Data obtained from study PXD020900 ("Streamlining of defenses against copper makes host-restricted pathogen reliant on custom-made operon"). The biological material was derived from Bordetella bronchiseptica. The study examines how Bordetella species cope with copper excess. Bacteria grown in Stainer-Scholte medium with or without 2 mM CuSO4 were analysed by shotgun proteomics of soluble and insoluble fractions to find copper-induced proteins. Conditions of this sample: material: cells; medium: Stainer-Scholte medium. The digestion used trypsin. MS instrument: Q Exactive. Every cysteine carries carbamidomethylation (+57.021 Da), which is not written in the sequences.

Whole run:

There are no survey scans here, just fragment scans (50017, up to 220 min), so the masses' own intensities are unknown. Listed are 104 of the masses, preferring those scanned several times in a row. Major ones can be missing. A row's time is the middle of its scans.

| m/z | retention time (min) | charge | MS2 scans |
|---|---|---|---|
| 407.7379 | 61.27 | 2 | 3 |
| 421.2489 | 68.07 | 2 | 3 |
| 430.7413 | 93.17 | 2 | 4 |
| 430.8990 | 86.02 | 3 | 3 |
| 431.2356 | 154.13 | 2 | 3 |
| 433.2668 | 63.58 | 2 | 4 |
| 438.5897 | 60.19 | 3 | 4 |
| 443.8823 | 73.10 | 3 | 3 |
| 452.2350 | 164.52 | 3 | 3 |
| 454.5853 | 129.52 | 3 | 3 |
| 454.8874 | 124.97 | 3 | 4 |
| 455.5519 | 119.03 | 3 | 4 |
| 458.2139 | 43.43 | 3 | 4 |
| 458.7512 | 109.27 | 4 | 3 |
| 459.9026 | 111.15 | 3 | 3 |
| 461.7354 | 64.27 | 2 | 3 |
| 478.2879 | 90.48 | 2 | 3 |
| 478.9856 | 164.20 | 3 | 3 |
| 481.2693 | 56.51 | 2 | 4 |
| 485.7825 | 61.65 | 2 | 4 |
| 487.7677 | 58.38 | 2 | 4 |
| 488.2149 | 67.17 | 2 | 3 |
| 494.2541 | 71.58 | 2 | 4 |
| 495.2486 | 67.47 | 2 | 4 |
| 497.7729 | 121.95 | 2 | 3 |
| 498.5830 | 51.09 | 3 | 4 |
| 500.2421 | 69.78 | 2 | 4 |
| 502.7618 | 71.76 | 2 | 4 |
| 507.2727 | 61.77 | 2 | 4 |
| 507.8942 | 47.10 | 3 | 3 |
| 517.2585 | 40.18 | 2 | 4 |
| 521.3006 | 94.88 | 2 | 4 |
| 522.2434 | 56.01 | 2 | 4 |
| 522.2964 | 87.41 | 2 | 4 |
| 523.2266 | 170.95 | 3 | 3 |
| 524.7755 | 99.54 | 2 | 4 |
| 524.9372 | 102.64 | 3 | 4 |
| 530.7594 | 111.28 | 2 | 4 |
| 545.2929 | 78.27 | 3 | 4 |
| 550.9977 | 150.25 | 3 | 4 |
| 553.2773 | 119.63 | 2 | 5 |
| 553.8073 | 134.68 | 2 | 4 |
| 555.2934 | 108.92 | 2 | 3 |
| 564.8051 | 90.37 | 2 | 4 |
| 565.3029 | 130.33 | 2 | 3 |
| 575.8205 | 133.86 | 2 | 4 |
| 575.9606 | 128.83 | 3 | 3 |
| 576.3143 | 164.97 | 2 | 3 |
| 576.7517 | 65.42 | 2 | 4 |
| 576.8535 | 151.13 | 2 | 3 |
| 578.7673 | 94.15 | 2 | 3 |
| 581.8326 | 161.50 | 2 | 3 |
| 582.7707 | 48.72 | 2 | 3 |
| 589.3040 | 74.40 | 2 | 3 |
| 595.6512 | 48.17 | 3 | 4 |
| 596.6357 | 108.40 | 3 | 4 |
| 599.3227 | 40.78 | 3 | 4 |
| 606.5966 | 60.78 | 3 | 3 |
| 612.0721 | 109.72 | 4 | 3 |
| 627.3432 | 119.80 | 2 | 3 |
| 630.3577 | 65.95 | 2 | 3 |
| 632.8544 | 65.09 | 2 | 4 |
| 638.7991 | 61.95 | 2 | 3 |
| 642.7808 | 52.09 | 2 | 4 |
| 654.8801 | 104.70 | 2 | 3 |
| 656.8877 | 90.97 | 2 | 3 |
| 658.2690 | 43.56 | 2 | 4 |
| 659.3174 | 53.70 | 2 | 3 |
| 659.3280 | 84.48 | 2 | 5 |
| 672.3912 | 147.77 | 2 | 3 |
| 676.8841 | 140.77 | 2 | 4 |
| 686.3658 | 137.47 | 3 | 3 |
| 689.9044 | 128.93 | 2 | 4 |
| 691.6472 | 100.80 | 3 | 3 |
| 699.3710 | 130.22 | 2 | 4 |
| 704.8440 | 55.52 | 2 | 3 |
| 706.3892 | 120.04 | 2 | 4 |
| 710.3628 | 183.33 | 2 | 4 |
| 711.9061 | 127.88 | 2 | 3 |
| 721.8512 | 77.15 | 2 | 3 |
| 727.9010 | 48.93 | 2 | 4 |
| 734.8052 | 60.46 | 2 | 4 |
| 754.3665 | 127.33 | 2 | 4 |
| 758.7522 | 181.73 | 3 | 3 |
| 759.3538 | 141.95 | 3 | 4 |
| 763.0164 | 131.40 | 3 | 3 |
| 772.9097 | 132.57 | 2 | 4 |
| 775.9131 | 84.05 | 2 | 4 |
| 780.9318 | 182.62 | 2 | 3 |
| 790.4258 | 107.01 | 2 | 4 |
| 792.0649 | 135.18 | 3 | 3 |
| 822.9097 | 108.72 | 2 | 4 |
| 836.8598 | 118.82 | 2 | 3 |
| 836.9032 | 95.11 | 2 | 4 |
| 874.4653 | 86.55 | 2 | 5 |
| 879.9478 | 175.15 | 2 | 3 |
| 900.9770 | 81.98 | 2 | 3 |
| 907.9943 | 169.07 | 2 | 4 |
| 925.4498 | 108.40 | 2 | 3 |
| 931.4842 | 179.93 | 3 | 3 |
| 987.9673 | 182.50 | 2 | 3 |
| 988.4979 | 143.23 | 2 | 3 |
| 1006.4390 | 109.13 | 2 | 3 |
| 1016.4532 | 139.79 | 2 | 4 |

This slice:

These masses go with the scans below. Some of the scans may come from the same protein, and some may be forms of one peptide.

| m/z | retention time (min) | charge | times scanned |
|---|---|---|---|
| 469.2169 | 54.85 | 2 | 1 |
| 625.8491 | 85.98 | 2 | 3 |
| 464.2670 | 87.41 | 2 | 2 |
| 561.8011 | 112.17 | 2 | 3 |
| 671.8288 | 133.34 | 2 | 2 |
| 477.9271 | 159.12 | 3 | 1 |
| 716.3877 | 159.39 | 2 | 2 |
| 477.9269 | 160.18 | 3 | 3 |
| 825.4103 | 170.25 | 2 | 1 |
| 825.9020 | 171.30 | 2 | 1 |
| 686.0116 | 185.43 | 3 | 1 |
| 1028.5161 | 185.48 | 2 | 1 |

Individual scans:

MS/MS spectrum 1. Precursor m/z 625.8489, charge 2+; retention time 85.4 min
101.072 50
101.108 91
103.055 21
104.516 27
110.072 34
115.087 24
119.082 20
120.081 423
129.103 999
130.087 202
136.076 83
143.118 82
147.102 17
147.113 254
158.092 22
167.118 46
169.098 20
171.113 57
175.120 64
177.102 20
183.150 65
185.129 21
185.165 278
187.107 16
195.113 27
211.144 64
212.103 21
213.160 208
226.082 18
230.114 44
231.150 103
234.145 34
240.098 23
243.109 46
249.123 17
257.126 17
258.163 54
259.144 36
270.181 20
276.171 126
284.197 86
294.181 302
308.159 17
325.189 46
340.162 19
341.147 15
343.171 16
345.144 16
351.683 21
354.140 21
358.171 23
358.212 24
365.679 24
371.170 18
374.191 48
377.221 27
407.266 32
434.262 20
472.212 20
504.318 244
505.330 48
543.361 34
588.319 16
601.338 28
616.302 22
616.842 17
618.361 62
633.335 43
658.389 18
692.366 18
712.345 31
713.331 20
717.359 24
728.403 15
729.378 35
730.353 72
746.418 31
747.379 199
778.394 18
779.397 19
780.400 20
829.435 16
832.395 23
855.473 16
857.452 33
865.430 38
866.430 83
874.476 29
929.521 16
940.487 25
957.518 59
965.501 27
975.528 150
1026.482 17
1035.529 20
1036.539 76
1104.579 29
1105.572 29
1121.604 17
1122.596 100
Proposed peptides:
  KFTQQNPLFK: near certain
From: Small ribosomal subunit protein bS18 (rpsR, Q7WL33)
Peak assignments: imm(Q) 101.072; a1+ 101.108; imm(F) 120.081; y1-H2O+ 129.103; y1-NH3+ 130.087; y1+ 147.113; int(PL-CO) 183.150; int(PL) 211.144; int(NP) 212.103; int(TQ) 230.114; int(QN) 243.109; int(FT) 249.123; int(QQ) 257.126; b2-H2O+ 258.163; b2-NH3+ 259.144; b2+ 276.171; y2+ 294.181; int(NPL) 325.189; int(QNP) 340.162; int(TQQ) 358.171; int(PLF) 358.212; b6-NH3++ 365.679; int(QQN) 371.170; b6++ 374.191; b3+ 377.221; y3+ 407.266; int(TQQN) 472.212; y4+ 504.318; y5-NH3+ 601.338; parent-H2O++ 616.842; y5+ 618.361; b5+ 633.335; b6-NH3+ 730.353; y6+ 746.418; b6+ 747.379; y7-NH3+ 857.452; y7+ 874.476; a8+ 929.521; b8-NH3+ 940.487; b8+ 957.518; y8+ 975.528; b9+ 1104.579; y9-NH3+ 1105.572; y9+ 1122.596
Likely co-fragmented peptide: LVAVSSEQSLSK [z=2] - b2+ 213.160; y2+ 234.145; b3+ 284.197; y4+ 434.262; y7+ 778.394; y8+ 865.430; y10+ 1035.529

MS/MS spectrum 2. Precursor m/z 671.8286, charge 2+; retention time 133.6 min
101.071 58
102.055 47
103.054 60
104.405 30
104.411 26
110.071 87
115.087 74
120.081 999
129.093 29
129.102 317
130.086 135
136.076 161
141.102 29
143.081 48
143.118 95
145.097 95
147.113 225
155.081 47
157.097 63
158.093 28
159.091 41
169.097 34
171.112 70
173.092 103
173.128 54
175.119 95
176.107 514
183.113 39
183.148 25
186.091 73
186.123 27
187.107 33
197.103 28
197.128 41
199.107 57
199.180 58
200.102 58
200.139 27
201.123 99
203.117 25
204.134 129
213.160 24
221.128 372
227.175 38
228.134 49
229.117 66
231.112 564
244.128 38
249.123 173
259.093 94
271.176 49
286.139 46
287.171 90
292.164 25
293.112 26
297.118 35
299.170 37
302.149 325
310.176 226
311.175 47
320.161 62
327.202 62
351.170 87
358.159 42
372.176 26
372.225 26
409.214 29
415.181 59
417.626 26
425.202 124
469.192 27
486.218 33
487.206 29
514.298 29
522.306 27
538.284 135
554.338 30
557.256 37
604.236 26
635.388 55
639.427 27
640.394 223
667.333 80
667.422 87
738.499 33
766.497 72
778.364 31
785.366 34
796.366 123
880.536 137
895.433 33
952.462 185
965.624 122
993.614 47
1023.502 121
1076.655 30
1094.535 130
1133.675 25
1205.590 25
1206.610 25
Proposed peptides:
  FTAAGVEEIDYK: near certain
From: Small ribosomal subunit protein bS18 (rpsR, Q7WL33)
Peak assignments: imm(E) 102.055; int(AA-CO) 115.087; imm(F) 120.081; y1-H2O+ 129.102; y1-NH3+ 130.086; imm(Y) 136.076; int(AA) 143.081; int(TA-CO) 145.097; y1+ 147.113; int(TA-H2O) 155.081; int(GV) 157.097; int(TA) 173.092; int(AAG) 200.102; int(VE-CO) 201.123; a2+ 221.128; int(AGV) 228.134; int(VE) 229.117; b2-H2O+ 231.112; int(TAA) 244.128; b2+ 249.123; int(EE) 259.093; int(GVE) 286.139; a3+ 292.164; int(AAGV) 299.170; b3-H2O+ 302.149; y2+ 310.176; b3+ 320.161; int(VEE) 358.159; int(EEI) 372.176; int(GVEE) 415.181; y3+ 425.202; int(EEID) 487.206; y4+ 538.284; y5+ 667.333; y6-H2O+ 778.364; y6+ 796.366; y7+ 895.433; y8+ 952.462; y9+ 1023.502; y10+ 1094.535
Likely co-fragmented peptide: GRLNLLVNIM[Oxidation]GK [z=2] - y2+ 204.134; y3+ 351.170; b5+ 554.338; b6+ 667.422; b7+ 766.497; b8+ 880.536; b9+ 993.614

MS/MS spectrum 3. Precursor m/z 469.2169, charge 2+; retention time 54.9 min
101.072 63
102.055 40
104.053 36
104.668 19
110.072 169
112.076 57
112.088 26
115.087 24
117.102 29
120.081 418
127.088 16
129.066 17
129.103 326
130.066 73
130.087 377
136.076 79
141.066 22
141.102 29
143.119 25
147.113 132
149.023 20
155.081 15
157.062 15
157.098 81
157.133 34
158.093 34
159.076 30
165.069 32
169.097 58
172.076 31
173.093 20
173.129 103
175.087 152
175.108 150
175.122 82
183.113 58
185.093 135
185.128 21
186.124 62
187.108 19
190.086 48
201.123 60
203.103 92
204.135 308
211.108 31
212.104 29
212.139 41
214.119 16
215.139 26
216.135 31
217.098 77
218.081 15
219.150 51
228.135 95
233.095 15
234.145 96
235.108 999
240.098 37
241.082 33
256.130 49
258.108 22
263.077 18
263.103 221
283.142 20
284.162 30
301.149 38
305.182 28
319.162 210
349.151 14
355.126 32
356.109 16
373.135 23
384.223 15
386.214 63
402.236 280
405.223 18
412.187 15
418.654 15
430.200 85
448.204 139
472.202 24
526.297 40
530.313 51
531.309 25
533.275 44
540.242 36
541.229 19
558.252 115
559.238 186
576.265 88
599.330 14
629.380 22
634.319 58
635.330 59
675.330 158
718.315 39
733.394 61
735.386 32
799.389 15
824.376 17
Proposed peptides:
  DFVQEN[Deamidated]GK: near certain
From: Small ribosomal subunit protein bS18 (rpsR, Q7WL33)
Peak assignments: imm(Q) 101.072; imm(E) 102.055; imm(F) 120.081; y1-H2O+ 129.103; y1-NH3+ 130.087; y1+ 147.113; y2-H2O+ 186.124; y2-NH3+ 187.108; y2+ 204.135; int(VQ) 228.135; a2+ 235.108; int(QE-H2O) 240.098; int(QE) 258.108; b2+ 263.103; y3-H2O+ 301.149; y3+ 319.162; int(QEN[Deamidated]-H2O) 355.126; int(QEN[Deamidated]) 373.135; y4+ 448.204; int(VQEN[Deamidated]) 472.202; y5-H2O+ 558.252; y5-NH3+ 559.238; y5+ 576.265; y6+ 675.330

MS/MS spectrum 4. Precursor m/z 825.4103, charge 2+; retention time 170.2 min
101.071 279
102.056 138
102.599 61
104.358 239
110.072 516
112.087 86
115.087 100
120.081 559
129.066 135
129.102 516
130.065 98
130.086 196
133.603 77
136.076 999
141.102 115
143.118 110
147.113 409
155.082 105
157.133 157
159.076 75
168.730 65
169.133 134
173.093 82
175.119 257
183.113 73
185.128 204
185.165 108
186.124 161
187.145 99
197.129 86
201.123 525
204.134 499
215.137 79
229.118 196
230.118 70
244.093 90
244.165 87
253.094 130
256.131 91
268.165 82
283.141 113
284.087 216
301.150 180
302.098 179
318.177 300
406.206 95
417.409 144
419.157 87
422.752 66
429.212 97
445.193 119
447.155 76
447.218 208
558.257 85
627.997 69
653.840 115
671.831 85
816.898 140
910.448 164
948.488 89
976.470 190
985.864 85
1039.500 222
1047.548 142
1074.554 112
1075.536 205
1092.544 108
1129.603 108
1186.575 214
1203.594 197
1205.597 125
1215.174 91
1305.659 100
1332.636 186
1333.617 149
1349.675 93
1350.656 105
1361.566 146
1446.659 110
Proposed peptides:
  DLDTLRDFVQENGK: near certain
From: Small ribosomal subunit protein bS18 (rpsR, Q7WL33)
Peak assignments: imm(Q) 101.071; imm(E) 102.056; imm(R-NH3) 112.087; imm(F) 120.081; y1-H2O+ 129.102; y1-NH3+ 130.086; y1+ 147.113; y2-H2O+ 186.124; a2+ 201.123; y2+ 204.134; b2+ 229.118; y3-NH3+ 301.150; y3+ 318.177; b7-H2O++ 406.206; y4-H2O+ 429.212; b4+ 445.193; y4+ 447.218; y5-NH3+ 558.257; y11++ 653.840; parent-NH3++ 816.898; b8+ 976.470; a9+ 1047.548; b9+ 1075.536; y9+ 1092.544; b10-NH3+ 1186.575; b10+ 1203.594; b11+ 1332.636

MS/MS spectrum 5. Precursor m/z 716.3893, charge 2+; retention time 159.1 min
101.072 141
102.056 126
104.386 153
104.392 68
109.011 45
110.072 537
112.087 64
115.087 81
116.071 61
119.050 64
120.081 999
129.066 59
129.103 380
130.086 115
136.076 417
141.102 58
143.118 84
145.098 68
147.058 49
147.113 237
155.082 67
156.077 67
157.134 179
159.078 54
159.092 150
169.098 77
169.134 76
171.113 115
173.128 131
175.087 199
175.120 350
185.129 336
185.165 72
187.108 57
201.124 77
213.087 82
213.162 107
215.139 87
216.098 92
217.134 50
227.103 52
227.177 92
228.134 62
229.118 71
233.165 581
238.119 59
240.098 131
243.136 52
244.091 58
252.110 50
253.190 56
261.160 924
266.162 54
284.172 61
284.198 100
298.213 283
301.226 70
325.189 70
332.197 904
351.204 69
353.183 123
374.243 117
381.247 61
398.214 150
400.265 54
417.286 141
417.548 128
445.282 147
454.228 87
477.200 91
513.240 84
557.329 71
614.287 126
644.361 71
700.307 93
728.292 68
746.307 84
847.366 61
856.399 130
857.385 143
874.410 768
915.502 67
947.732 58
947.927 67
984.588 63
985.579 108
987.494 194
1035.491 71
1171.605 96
Proposed peptides:
  FLALLPYTDNHK: very likely
From: Small ribosomal subunit protein bS18 (rpsR, Q7WL33)
Peak assignments: imm(H) 110.072; imm(F) 120.081; y1-H2O+ 129.103; y1-NH3+ 130.086; imm(Y) 136.076; y1+ 147.113; int(LA-CO) 157.134; int(LA) 185.129; int(LL) 227.177; a2+ 233.165; int(NH) 252.110; b2+ 261.160; y2-H2O+ 266.162; y2+ 284.172; int(LAL) 298.213; b3+ 332.197; y3+ 398.214; a4+ 417.286; b4+ 445.282; int(PYTD) 477.200; y4+ 513.240; y5+ 614.287; y7-H2O+ 856.399; y7-NH3+ 857.385; y7+ 874.410; y8+ 987.494; y10+ 1171.605

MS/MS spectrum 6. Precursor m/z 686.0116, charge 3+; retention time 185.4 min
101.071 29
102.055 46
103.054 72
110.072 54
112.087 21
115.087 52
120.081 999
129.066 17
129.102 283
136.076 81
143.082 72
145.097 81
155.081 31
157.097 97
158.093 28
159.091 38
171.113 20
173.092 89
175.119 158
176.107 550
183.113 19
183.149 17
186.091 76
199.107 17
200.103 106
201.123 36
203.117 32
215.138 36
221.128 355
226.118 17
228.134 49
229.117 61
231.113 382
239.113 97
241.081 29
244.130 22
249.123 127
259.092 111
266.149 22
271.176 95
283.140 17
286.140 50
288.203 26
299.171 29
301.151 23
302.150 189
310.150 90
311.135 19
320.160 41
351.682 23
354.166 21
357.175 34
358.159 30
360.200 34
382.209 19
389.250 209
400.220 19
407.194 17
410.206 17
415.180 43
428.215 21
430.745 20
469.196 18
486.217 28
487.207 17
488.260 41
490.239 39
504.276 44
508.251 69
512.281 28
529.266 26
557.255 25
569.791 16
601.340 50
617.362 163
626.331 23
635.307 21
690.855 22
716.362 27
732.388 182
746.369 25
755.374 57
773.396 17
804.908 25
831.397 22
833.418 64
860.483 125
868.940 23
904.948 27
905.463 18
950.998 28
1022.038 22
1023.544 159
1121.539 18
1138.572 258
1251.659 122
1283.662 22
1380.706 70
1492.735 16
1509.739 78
Relative to scan 2, the neutral mass is about 713.37 Da heavier. Recurring here: that scan's b2+ and b3+. Moved by the same mass: scan 2's y1+ to 860.483 (y7+ here), y2+ to 1023.544 (y8+ here), y3+ to 1138.572 (y9+ here), y4+ to 1251.659 (y10+ here), y5+ to 1380.706 (y11+ here).
Proposed peptides:
  FTAAGVEEIDYKDLDTLR: near certain
From: Small ribosomal subunit protein bS18 (rpsR, Q7WL33)
Peak assignments: int(AG-CO) 101.071; imm(E) 102.055; imm(R-NH3) 112.087; int(AA-CO) 115.087; imm(F) 120.081; int(AG) 129.066; int(GV-CO) 129.102; imm(Y) 136.076; int(AA) 143.082; int(TA-CO) 145.097; int(TA-H2O) 155.081; int(GV) 157.097; y1-NH3+ 158.093; int(TA) 173.092; y1+ 175.119; int(AAG) 200.103; int(VE-CO) 201.123; int(TL) 215.138; a2+ 221.128; int(AGV) 228.134; int(VE) 229.117; b2-H2O+ 231.113; int(EE-H2O) 241.081; y4-NH3++ 244.130; b2+ 249.123; int(EE) 259.092; y2-NH3+ 271.176; int(GVE) 286.140; y2+ 288.203; int(AAGV) 299.171; int(TAAG) 301.151; b3-H2O+ 302.150; b3+ 320.160; int(AGVE) 357.175; int(VEE) 358.159; y3+ 389.250; int(DYK) 407.194; int(GVEE) 415.180; y7++ 430.745; int(EEID) 487.207; y4+ 504.276; y8++ 512.281; y9++ 569.791; y5+ 617.362; y10++ 626.331; y11++ 690.855; y6+ 732.388; y12-H2O++ 746.369; y12++ 755.374; y13++ 804.908; y14++ 833.418; y7+ 860.483; y15++ 868.940; y8+ 1023.544; y9-NH3+ 1121.539; y9+ 1138.572; y10+ 1251.659; y11+ 1380.706; y12+ 1509.739
Likely co-fragmented peptide: THAPTPPAASNFLRPIIEDDLQANR [z=4] - b2+ 239.113; b3+ 310.150; y3+ 360.200; y4+ 488.260; b5+ 508.251; y5+ 601.340; b8+ 773.396; y7+ 831.397; y11+ 1283.662

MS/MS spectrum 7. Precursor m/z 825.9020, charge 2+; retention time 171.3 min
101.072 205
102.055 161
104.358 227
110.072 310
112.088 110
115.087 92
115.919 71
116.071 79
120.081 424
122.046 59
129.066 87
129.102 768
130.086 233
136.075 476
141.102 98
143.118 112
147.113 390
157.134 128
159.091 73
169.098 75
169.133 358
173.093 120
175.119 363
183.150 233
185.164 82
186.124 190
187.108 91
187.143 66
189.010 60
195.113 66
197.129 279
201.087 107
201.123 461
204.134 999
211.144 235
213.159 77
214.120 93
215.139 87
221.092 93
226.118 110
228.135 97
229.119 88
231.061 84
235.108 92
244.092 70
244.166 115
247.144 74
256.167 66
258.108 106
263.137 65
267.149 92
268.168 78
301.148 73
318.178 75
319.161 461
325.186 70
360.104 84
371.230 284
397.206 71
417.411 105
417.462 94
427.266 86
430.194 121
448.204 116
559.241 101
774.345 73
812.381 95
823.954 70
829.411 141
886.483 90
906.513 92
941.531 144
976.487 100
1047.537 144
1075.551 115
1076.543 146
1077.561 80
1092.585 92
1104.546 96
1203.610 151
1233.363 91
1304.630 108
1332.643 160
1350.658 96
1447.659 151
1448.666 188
Compared with scan 4, this peptide measures about 0.98 Da heavier. Recurring here: scan 4's b2+, b8+, b9+, b10+, b11+, y1+ and y2+. Moved by the same mass: scan 4's y3+ to 319.161, y4+ to 448.204.
Proposed peptides:
  DLDTLRDFVQEN[Deamidated]GK: near certain
From: Small ribosomal subunit protein bS18 (rpsR, Q7WL33)
Peak assignments: imm(Q) 101.072; imm(E) 102.055; imm(R-NH3) 112.088; imm(F) 120.081; y1-H2O+ 129.102; y1-NH3+ 130.086; y1+ 147.113; y2-H2O+ 186.124; y2-NH3+ 187.108; a2+ 201.123; y2+ 204.134; b2+ 229.119; y3+ 319.161; y4-H2O+ 430.194; y4+ 448.204; y5-NH3+ 559.241; b7-NH3+ 812.381; b7+ 829.411; b8+ 976.487; b9+ 1075.551; b10+ 1203.610; b11+ 1332.643; b12+ 1447.659; b12+ isotope 1448.666

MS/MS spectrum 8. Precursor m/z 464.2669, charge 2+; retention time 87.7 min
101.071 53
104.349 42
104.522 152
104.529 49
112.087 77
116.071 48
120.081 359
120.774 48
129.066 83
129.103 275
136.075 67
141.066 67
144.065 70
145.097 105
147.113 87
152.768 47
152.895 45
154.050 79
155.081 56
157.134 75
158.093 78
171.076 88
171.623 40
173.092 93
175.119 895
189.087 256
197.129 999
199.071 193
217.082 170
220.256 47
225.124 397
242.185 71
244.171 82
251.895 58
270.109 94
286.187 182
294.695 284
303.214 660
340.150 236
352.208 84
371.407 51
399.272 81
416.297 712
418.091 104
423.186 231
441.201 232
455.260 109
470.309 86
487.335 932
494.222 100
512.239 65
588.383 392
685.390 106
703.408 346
Proposed peptides:
  [Gln->pyro-Glu]-QLDTAIKR: near certain
From: Small ribosomal subunit protein bS18 (rpsR, Q7WL33)
Peak assignments: imm(Q) 101.071; imm(R-NH3) 112.087; int(TA-CO) 145.097; int(TA-H2O) 155.081; y1-NH3+ 158.093; int(TA) 173.092; y1+ 175.119; int(DT-CO) 189.087; a2+ 197.129; int(DT-H2O) 199.071; int(DT) 217.082; b2+ 225.124; int(IK) 242.185; y4++ 244.171; y2-NH3+ 286.187; y5++ 294.695; y2+ 303.214; b3+ 340.150; y6++ 352.208; y3-NH3+ 399.272; y3+ 416.297; b4-H2O+ 423.186; b4+ 441.201; parent-H2O++ 455.260; y4-NH3+ 470.309; y4+ 487.335; b5-H2O+ 494.222; b5+ 512.239; y5+ 588.383; y6+ 703.408

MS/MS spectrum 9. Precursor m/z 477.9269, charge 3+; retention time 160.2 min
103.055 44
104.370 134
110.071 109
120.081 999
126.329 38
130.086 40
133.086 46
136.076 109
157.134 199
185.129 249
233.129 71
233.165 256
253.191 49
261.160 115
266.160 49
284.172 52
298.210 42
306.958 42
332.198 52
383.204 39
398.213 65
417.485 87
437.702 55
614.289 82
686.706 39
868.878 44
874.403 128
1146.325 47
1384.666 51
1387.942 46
The same neutral mass as scan 5, in a different charge state. Recurring here: that scan's b2+, b3+, y2+, y3+, y5+ and y7+.
Proposed peptides:
  FLALLPYTDNHK: near certain
From: Small ribosomal subunit protein bS18 (rpsR, Q7WL33)
Peak assignments: imm(H) 110.071; imm(F) 120.081; y1-NH3+ 130.086; imm(Y) 136.076; int(LA-CO) 157.134; int(LA) 185.129; a2+ 233.165; b2+ 261.160; y2-H2O+ 266.160; y2+ 284.172; int(LAL) 298.210; b3+ 332.198; y3+ 398.213; y7++ 437.702; y5+ 614.289; y7+ 874.403

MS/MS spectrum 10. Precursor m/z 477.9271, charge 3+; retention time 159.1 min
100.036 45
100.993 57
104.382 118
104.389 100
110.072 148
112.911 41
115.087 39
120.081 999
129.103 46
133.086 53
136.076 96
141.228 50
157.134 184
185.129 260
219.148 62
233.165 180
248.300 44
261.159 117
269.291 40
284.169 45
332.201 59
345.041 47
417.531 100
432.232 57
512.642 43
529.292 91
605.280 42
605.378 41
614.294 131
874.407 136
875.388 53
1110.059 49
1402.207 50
The same precursor as scan 9. Shared peaks include that scan's b2+, b3+, y2+, y5+ and y7+.
Proposed peptides:
  FLALLPYTDNHK: very likely
From: Small ribosomal subunit protein bS18 (rpsR, Q7WL33)
Peak assignments: imm(H) 110.072; imm(F) 120.081; y1-H2O+ 129.103; imm(Y) 136.076; int(LA-CO) 157.134; int(LA) 185.129; a2+ 233.165; b2+ 261.159; y2+ 284.169; b3+ 332.201; y5+ 614.294; y7+ 874.407

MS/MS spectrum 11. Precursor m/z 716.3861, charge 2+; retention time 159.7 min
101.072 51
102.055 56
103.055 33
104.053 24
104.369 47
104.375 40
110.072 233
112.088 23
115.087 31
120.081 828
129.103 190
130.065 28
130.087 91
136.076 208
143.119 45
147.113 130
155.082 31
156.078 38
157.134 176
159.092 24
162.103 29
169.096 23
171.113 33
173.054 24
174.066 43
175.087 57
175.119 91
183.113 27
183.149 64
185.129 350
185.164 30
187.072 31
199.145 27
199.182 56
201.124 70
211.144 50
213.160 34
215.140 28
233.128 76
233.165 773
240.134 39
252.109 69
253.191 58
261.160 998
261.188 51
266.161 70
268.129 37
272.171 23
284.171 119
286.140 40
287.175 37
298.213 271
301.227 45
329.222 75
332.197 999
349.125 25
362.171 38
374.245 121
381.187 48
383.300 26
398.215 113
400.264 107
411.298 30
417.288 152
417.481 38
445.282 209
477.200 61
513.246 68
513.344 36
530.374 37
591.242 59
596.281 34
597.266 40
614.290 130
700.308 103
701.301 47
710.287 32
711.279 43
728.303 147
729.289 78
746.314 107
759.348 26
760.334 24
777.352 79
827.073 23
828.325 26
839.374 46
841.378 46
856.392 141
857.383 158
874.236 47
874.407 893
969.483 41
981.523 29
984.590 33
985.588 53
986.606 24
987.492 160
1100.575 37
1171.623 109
The same neutral mass as scan 9, at another charge. Shared peaks include scan 9's b2+, b3+, y2+, y3+, y5+ and y7+.
Proposed peptides:
  FLALLPYTDNHK: near certain
From: Small ribosomal subunit protein bS18 (rpsR, Q7WL33)
Peak assignments: imm(H) 110.072; imm(F) 120.081; y1-H2O+ 129.103; y1-NH3+ 130.087; imm(Y) 136.076; y1+ 147.113; int(LA-CO) 157.134; int(LP-CO) 183.149; int(LA) 185.129; int(LP) 211.144; a2+ 233.165; int(NH) 252.109; b2+ 261.160; y2-H2O+ 266.161; y2+ 284.171; int(LAL) 298.213; b3+ 332.197; int(PYT) 362.171; y3-NH3+ 381.187; y3+ 398.215; int(LALL) 411.298; a4+ 417.288; b4+ 445.282; int(PYTD) 477.200; y4+ 513.246; int(PYTDN) 591.242; y5-H2O+ 596.281; y5-NH3+ 597.266; y5+ 614.290; int(PYTDNH) 728.303; y6-H2O+ 759.348; y6-NH3+ 760.334; y6+ 777.352; y7-H2O+ 856.392; y7-NH3+ 857.383; y7+ 874.407; y8-H2O+ 969.483; y8+ 987.492; y9+ 1100.575; y10+ 1171.623

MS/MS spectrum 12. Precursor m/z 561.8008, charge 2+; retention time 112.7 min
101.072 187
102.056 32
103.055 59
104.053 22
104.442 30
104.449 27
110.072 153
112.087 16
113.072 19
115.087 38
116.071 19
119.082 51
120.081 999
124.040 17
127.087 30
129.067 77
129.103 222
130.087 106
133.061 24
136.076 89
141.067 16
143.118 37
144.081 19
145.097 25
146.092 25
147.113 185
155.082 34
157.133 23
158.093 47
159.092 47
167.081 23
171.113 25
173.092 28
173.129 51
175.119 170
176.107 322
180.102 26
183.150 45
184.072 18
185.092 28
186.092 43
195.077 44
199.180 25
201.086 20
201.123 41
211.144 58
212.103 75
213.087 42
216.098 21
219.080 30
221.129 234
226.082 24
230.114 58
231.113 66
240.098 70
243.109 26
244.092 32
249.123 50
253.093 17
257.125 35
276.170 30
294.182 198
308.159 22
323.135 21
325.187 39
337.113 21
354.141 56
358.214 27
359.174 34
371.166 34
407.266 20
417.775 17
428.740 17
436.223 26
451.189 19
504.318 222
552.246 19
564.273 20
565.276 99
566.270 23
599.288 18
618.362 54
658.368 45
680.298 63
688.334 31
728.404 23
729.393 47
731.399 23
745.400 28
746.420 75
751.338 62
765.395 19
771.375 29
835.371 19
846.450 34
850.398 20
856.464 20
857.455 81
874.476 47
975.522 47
Against scan 1, this peptide measures about 128.10 Da lighter. Recurring here: that scan's y1+, y2+, y3+, y4+, y5+, y6+, y7+ and y8+. Moved by the same mass: scan 1's b3+ to 249.123 (b2+ here).
Proposed peptides:
  FTQQNPLFK: near certain
From: Small ribosomal subunit protein bS18 (rpsR, Q7WL33)
Peak assignments: imm(Q) 101.072; imm(F) 120.081; y1-H2O+ 129.103; y1-NH3+ 130.087; y1+ 147.113; a2+ 221.129; b2-H2O+ 231.113; b2+ 249.123; y2-H2O+ 276.170; y2+ 294.182; int(NPL) 325.187; int(PLF) 358.214; b3-H2O+ 359.174; int(QQN) 371.166; y3+ 407.266; y4+ 504.318; y5+ 618.362; y6-NH3+ 729.393; y6+ 746.420; y7-NH3+ 857.455; y7+ 874.476; y8+ 975.522

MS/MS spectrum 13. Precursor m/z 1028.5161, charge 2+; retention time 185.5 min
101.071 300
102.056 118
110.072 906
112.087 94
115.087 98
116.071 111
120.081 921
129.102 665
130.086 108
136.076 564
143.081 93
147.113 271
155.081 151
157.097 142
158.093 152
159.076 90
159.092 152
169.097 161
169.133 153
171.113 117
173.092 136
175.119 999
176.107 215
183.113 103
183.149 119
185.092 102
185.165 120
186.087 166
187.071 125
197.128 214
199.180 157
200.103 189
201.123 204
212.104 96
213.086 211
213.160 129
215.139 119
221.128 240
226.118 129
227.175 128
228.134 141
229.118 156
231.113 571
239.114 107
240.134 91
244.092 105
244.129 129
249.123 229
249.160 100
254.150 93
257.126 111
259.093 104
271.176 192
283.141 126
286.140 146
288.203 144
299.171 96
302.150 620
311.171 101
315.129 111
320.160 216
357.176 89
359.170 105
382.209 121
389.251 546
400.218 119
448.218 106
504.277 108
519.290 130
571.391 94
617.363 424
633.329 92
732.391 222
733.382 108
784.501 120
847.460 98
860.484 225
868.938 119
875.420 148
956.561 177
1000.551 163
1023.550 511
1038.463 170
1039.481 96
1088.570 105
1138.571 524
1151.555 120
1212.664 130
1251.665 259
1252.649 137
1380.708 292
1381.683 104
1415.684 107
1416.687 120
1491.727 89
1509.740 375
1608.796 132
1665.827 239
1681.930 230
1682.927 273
Same neutral mass as scan 6, in a different charge state and at about the same time. The peaks in common include scan 6's y6+, y7+, y8+, y9+, y10+, y11+, y12+ and y15++.
Proposed peptides:
  FTAAGVEEIDYKDLDTLR: near certain
From: Small ribosomal subunit protein bS18 (rpsR, Q7WL33)
Peak assignments: imm(E) 102.056; imm(R-NH3) 112.087; int(AA-CO) 115.087; imm(F) 120.081; int(GV-CO) 129.102; imm(Y) 136.076; int(AA) 143.081; int(TA-H2O) 155.081; int(GV) 157.097; y1-NH3+ 158.093; int(TA) 173.092; y1+ 175.119; int(TL-H2O) 197.128; int(AAG) 200.103; int(VE-CO) 201.123; int(TL) 215.139; a2+ 221.128; int(AGV) 228.134; int(VE) 229.118; b2-H2O+ 231.113; int(KD) 244.129; b2+ 249.123; int(EE) 259.093; y2-NH3+ 271.176; int(GVE) 286.140; y2+ 288.203; int(AAGV) 299.171; b3-H2O+ 302.150; b3+ 320.160; int(AGVE) 357.176; y3+ 389.251; b5+ 448.218; y4+ 504.277; y5+ 617.363; y6+ 732.391; y7+ 860.484; y15++ 868.938; y8+ 1023.550; y9+ 1138.571; y10+ 1251.665; y11+ 1380.708; y12-H2O+ 1491.727; y12+ 1509.740; y13+ 1608.796; y14+ 1665.827

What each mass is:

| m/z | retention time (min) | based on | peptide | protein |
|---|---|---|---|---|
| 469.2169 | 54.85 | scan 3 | DFVQEN[Deamidated]GK | rpsR |
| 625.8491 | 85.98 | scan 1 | KFTQQNPLFK | rpsR |
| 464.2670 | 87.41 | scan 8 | [Gln->pyro-Glu]-QLDTAIKR | rpsR |
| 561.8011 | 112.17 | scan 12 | FTQQNPLFK | rpsR |
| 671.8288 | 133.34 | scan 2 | FTAAGVEEIDYK | rpsR |
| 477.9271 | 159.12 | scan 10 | FLALLPYTDNHK | rpsR |
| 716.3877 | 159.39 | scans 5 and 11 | FLALLPYTDNHK | rpsR |
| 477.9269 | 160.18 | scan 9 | FLALLPYTDNHK | rpsR |
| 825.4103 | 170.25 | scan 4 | DLDTLRDFVQENGK | rpsR |
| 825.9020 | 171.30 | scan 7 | DLDTLRDFVQEN[Deamidated]GK | rpsR |
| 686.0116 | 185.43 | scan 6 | FTAAGVEEIDYKDLDTLR | rpsR |
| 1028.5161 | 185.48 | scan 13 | FTAAGVEEIDYKDLDTLR | rpsR |

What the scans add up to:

- Scans 1, 2, 3, 4, 5, 6, 7, 8, 9, 10, 11, 12 and 13: 8 peptides of Small ribosomal subunit protein bS18 (rpsR, Q7WL33). These scans cover residues 12-21, 28-53, 69-76 and 79-90 of its 90 residues.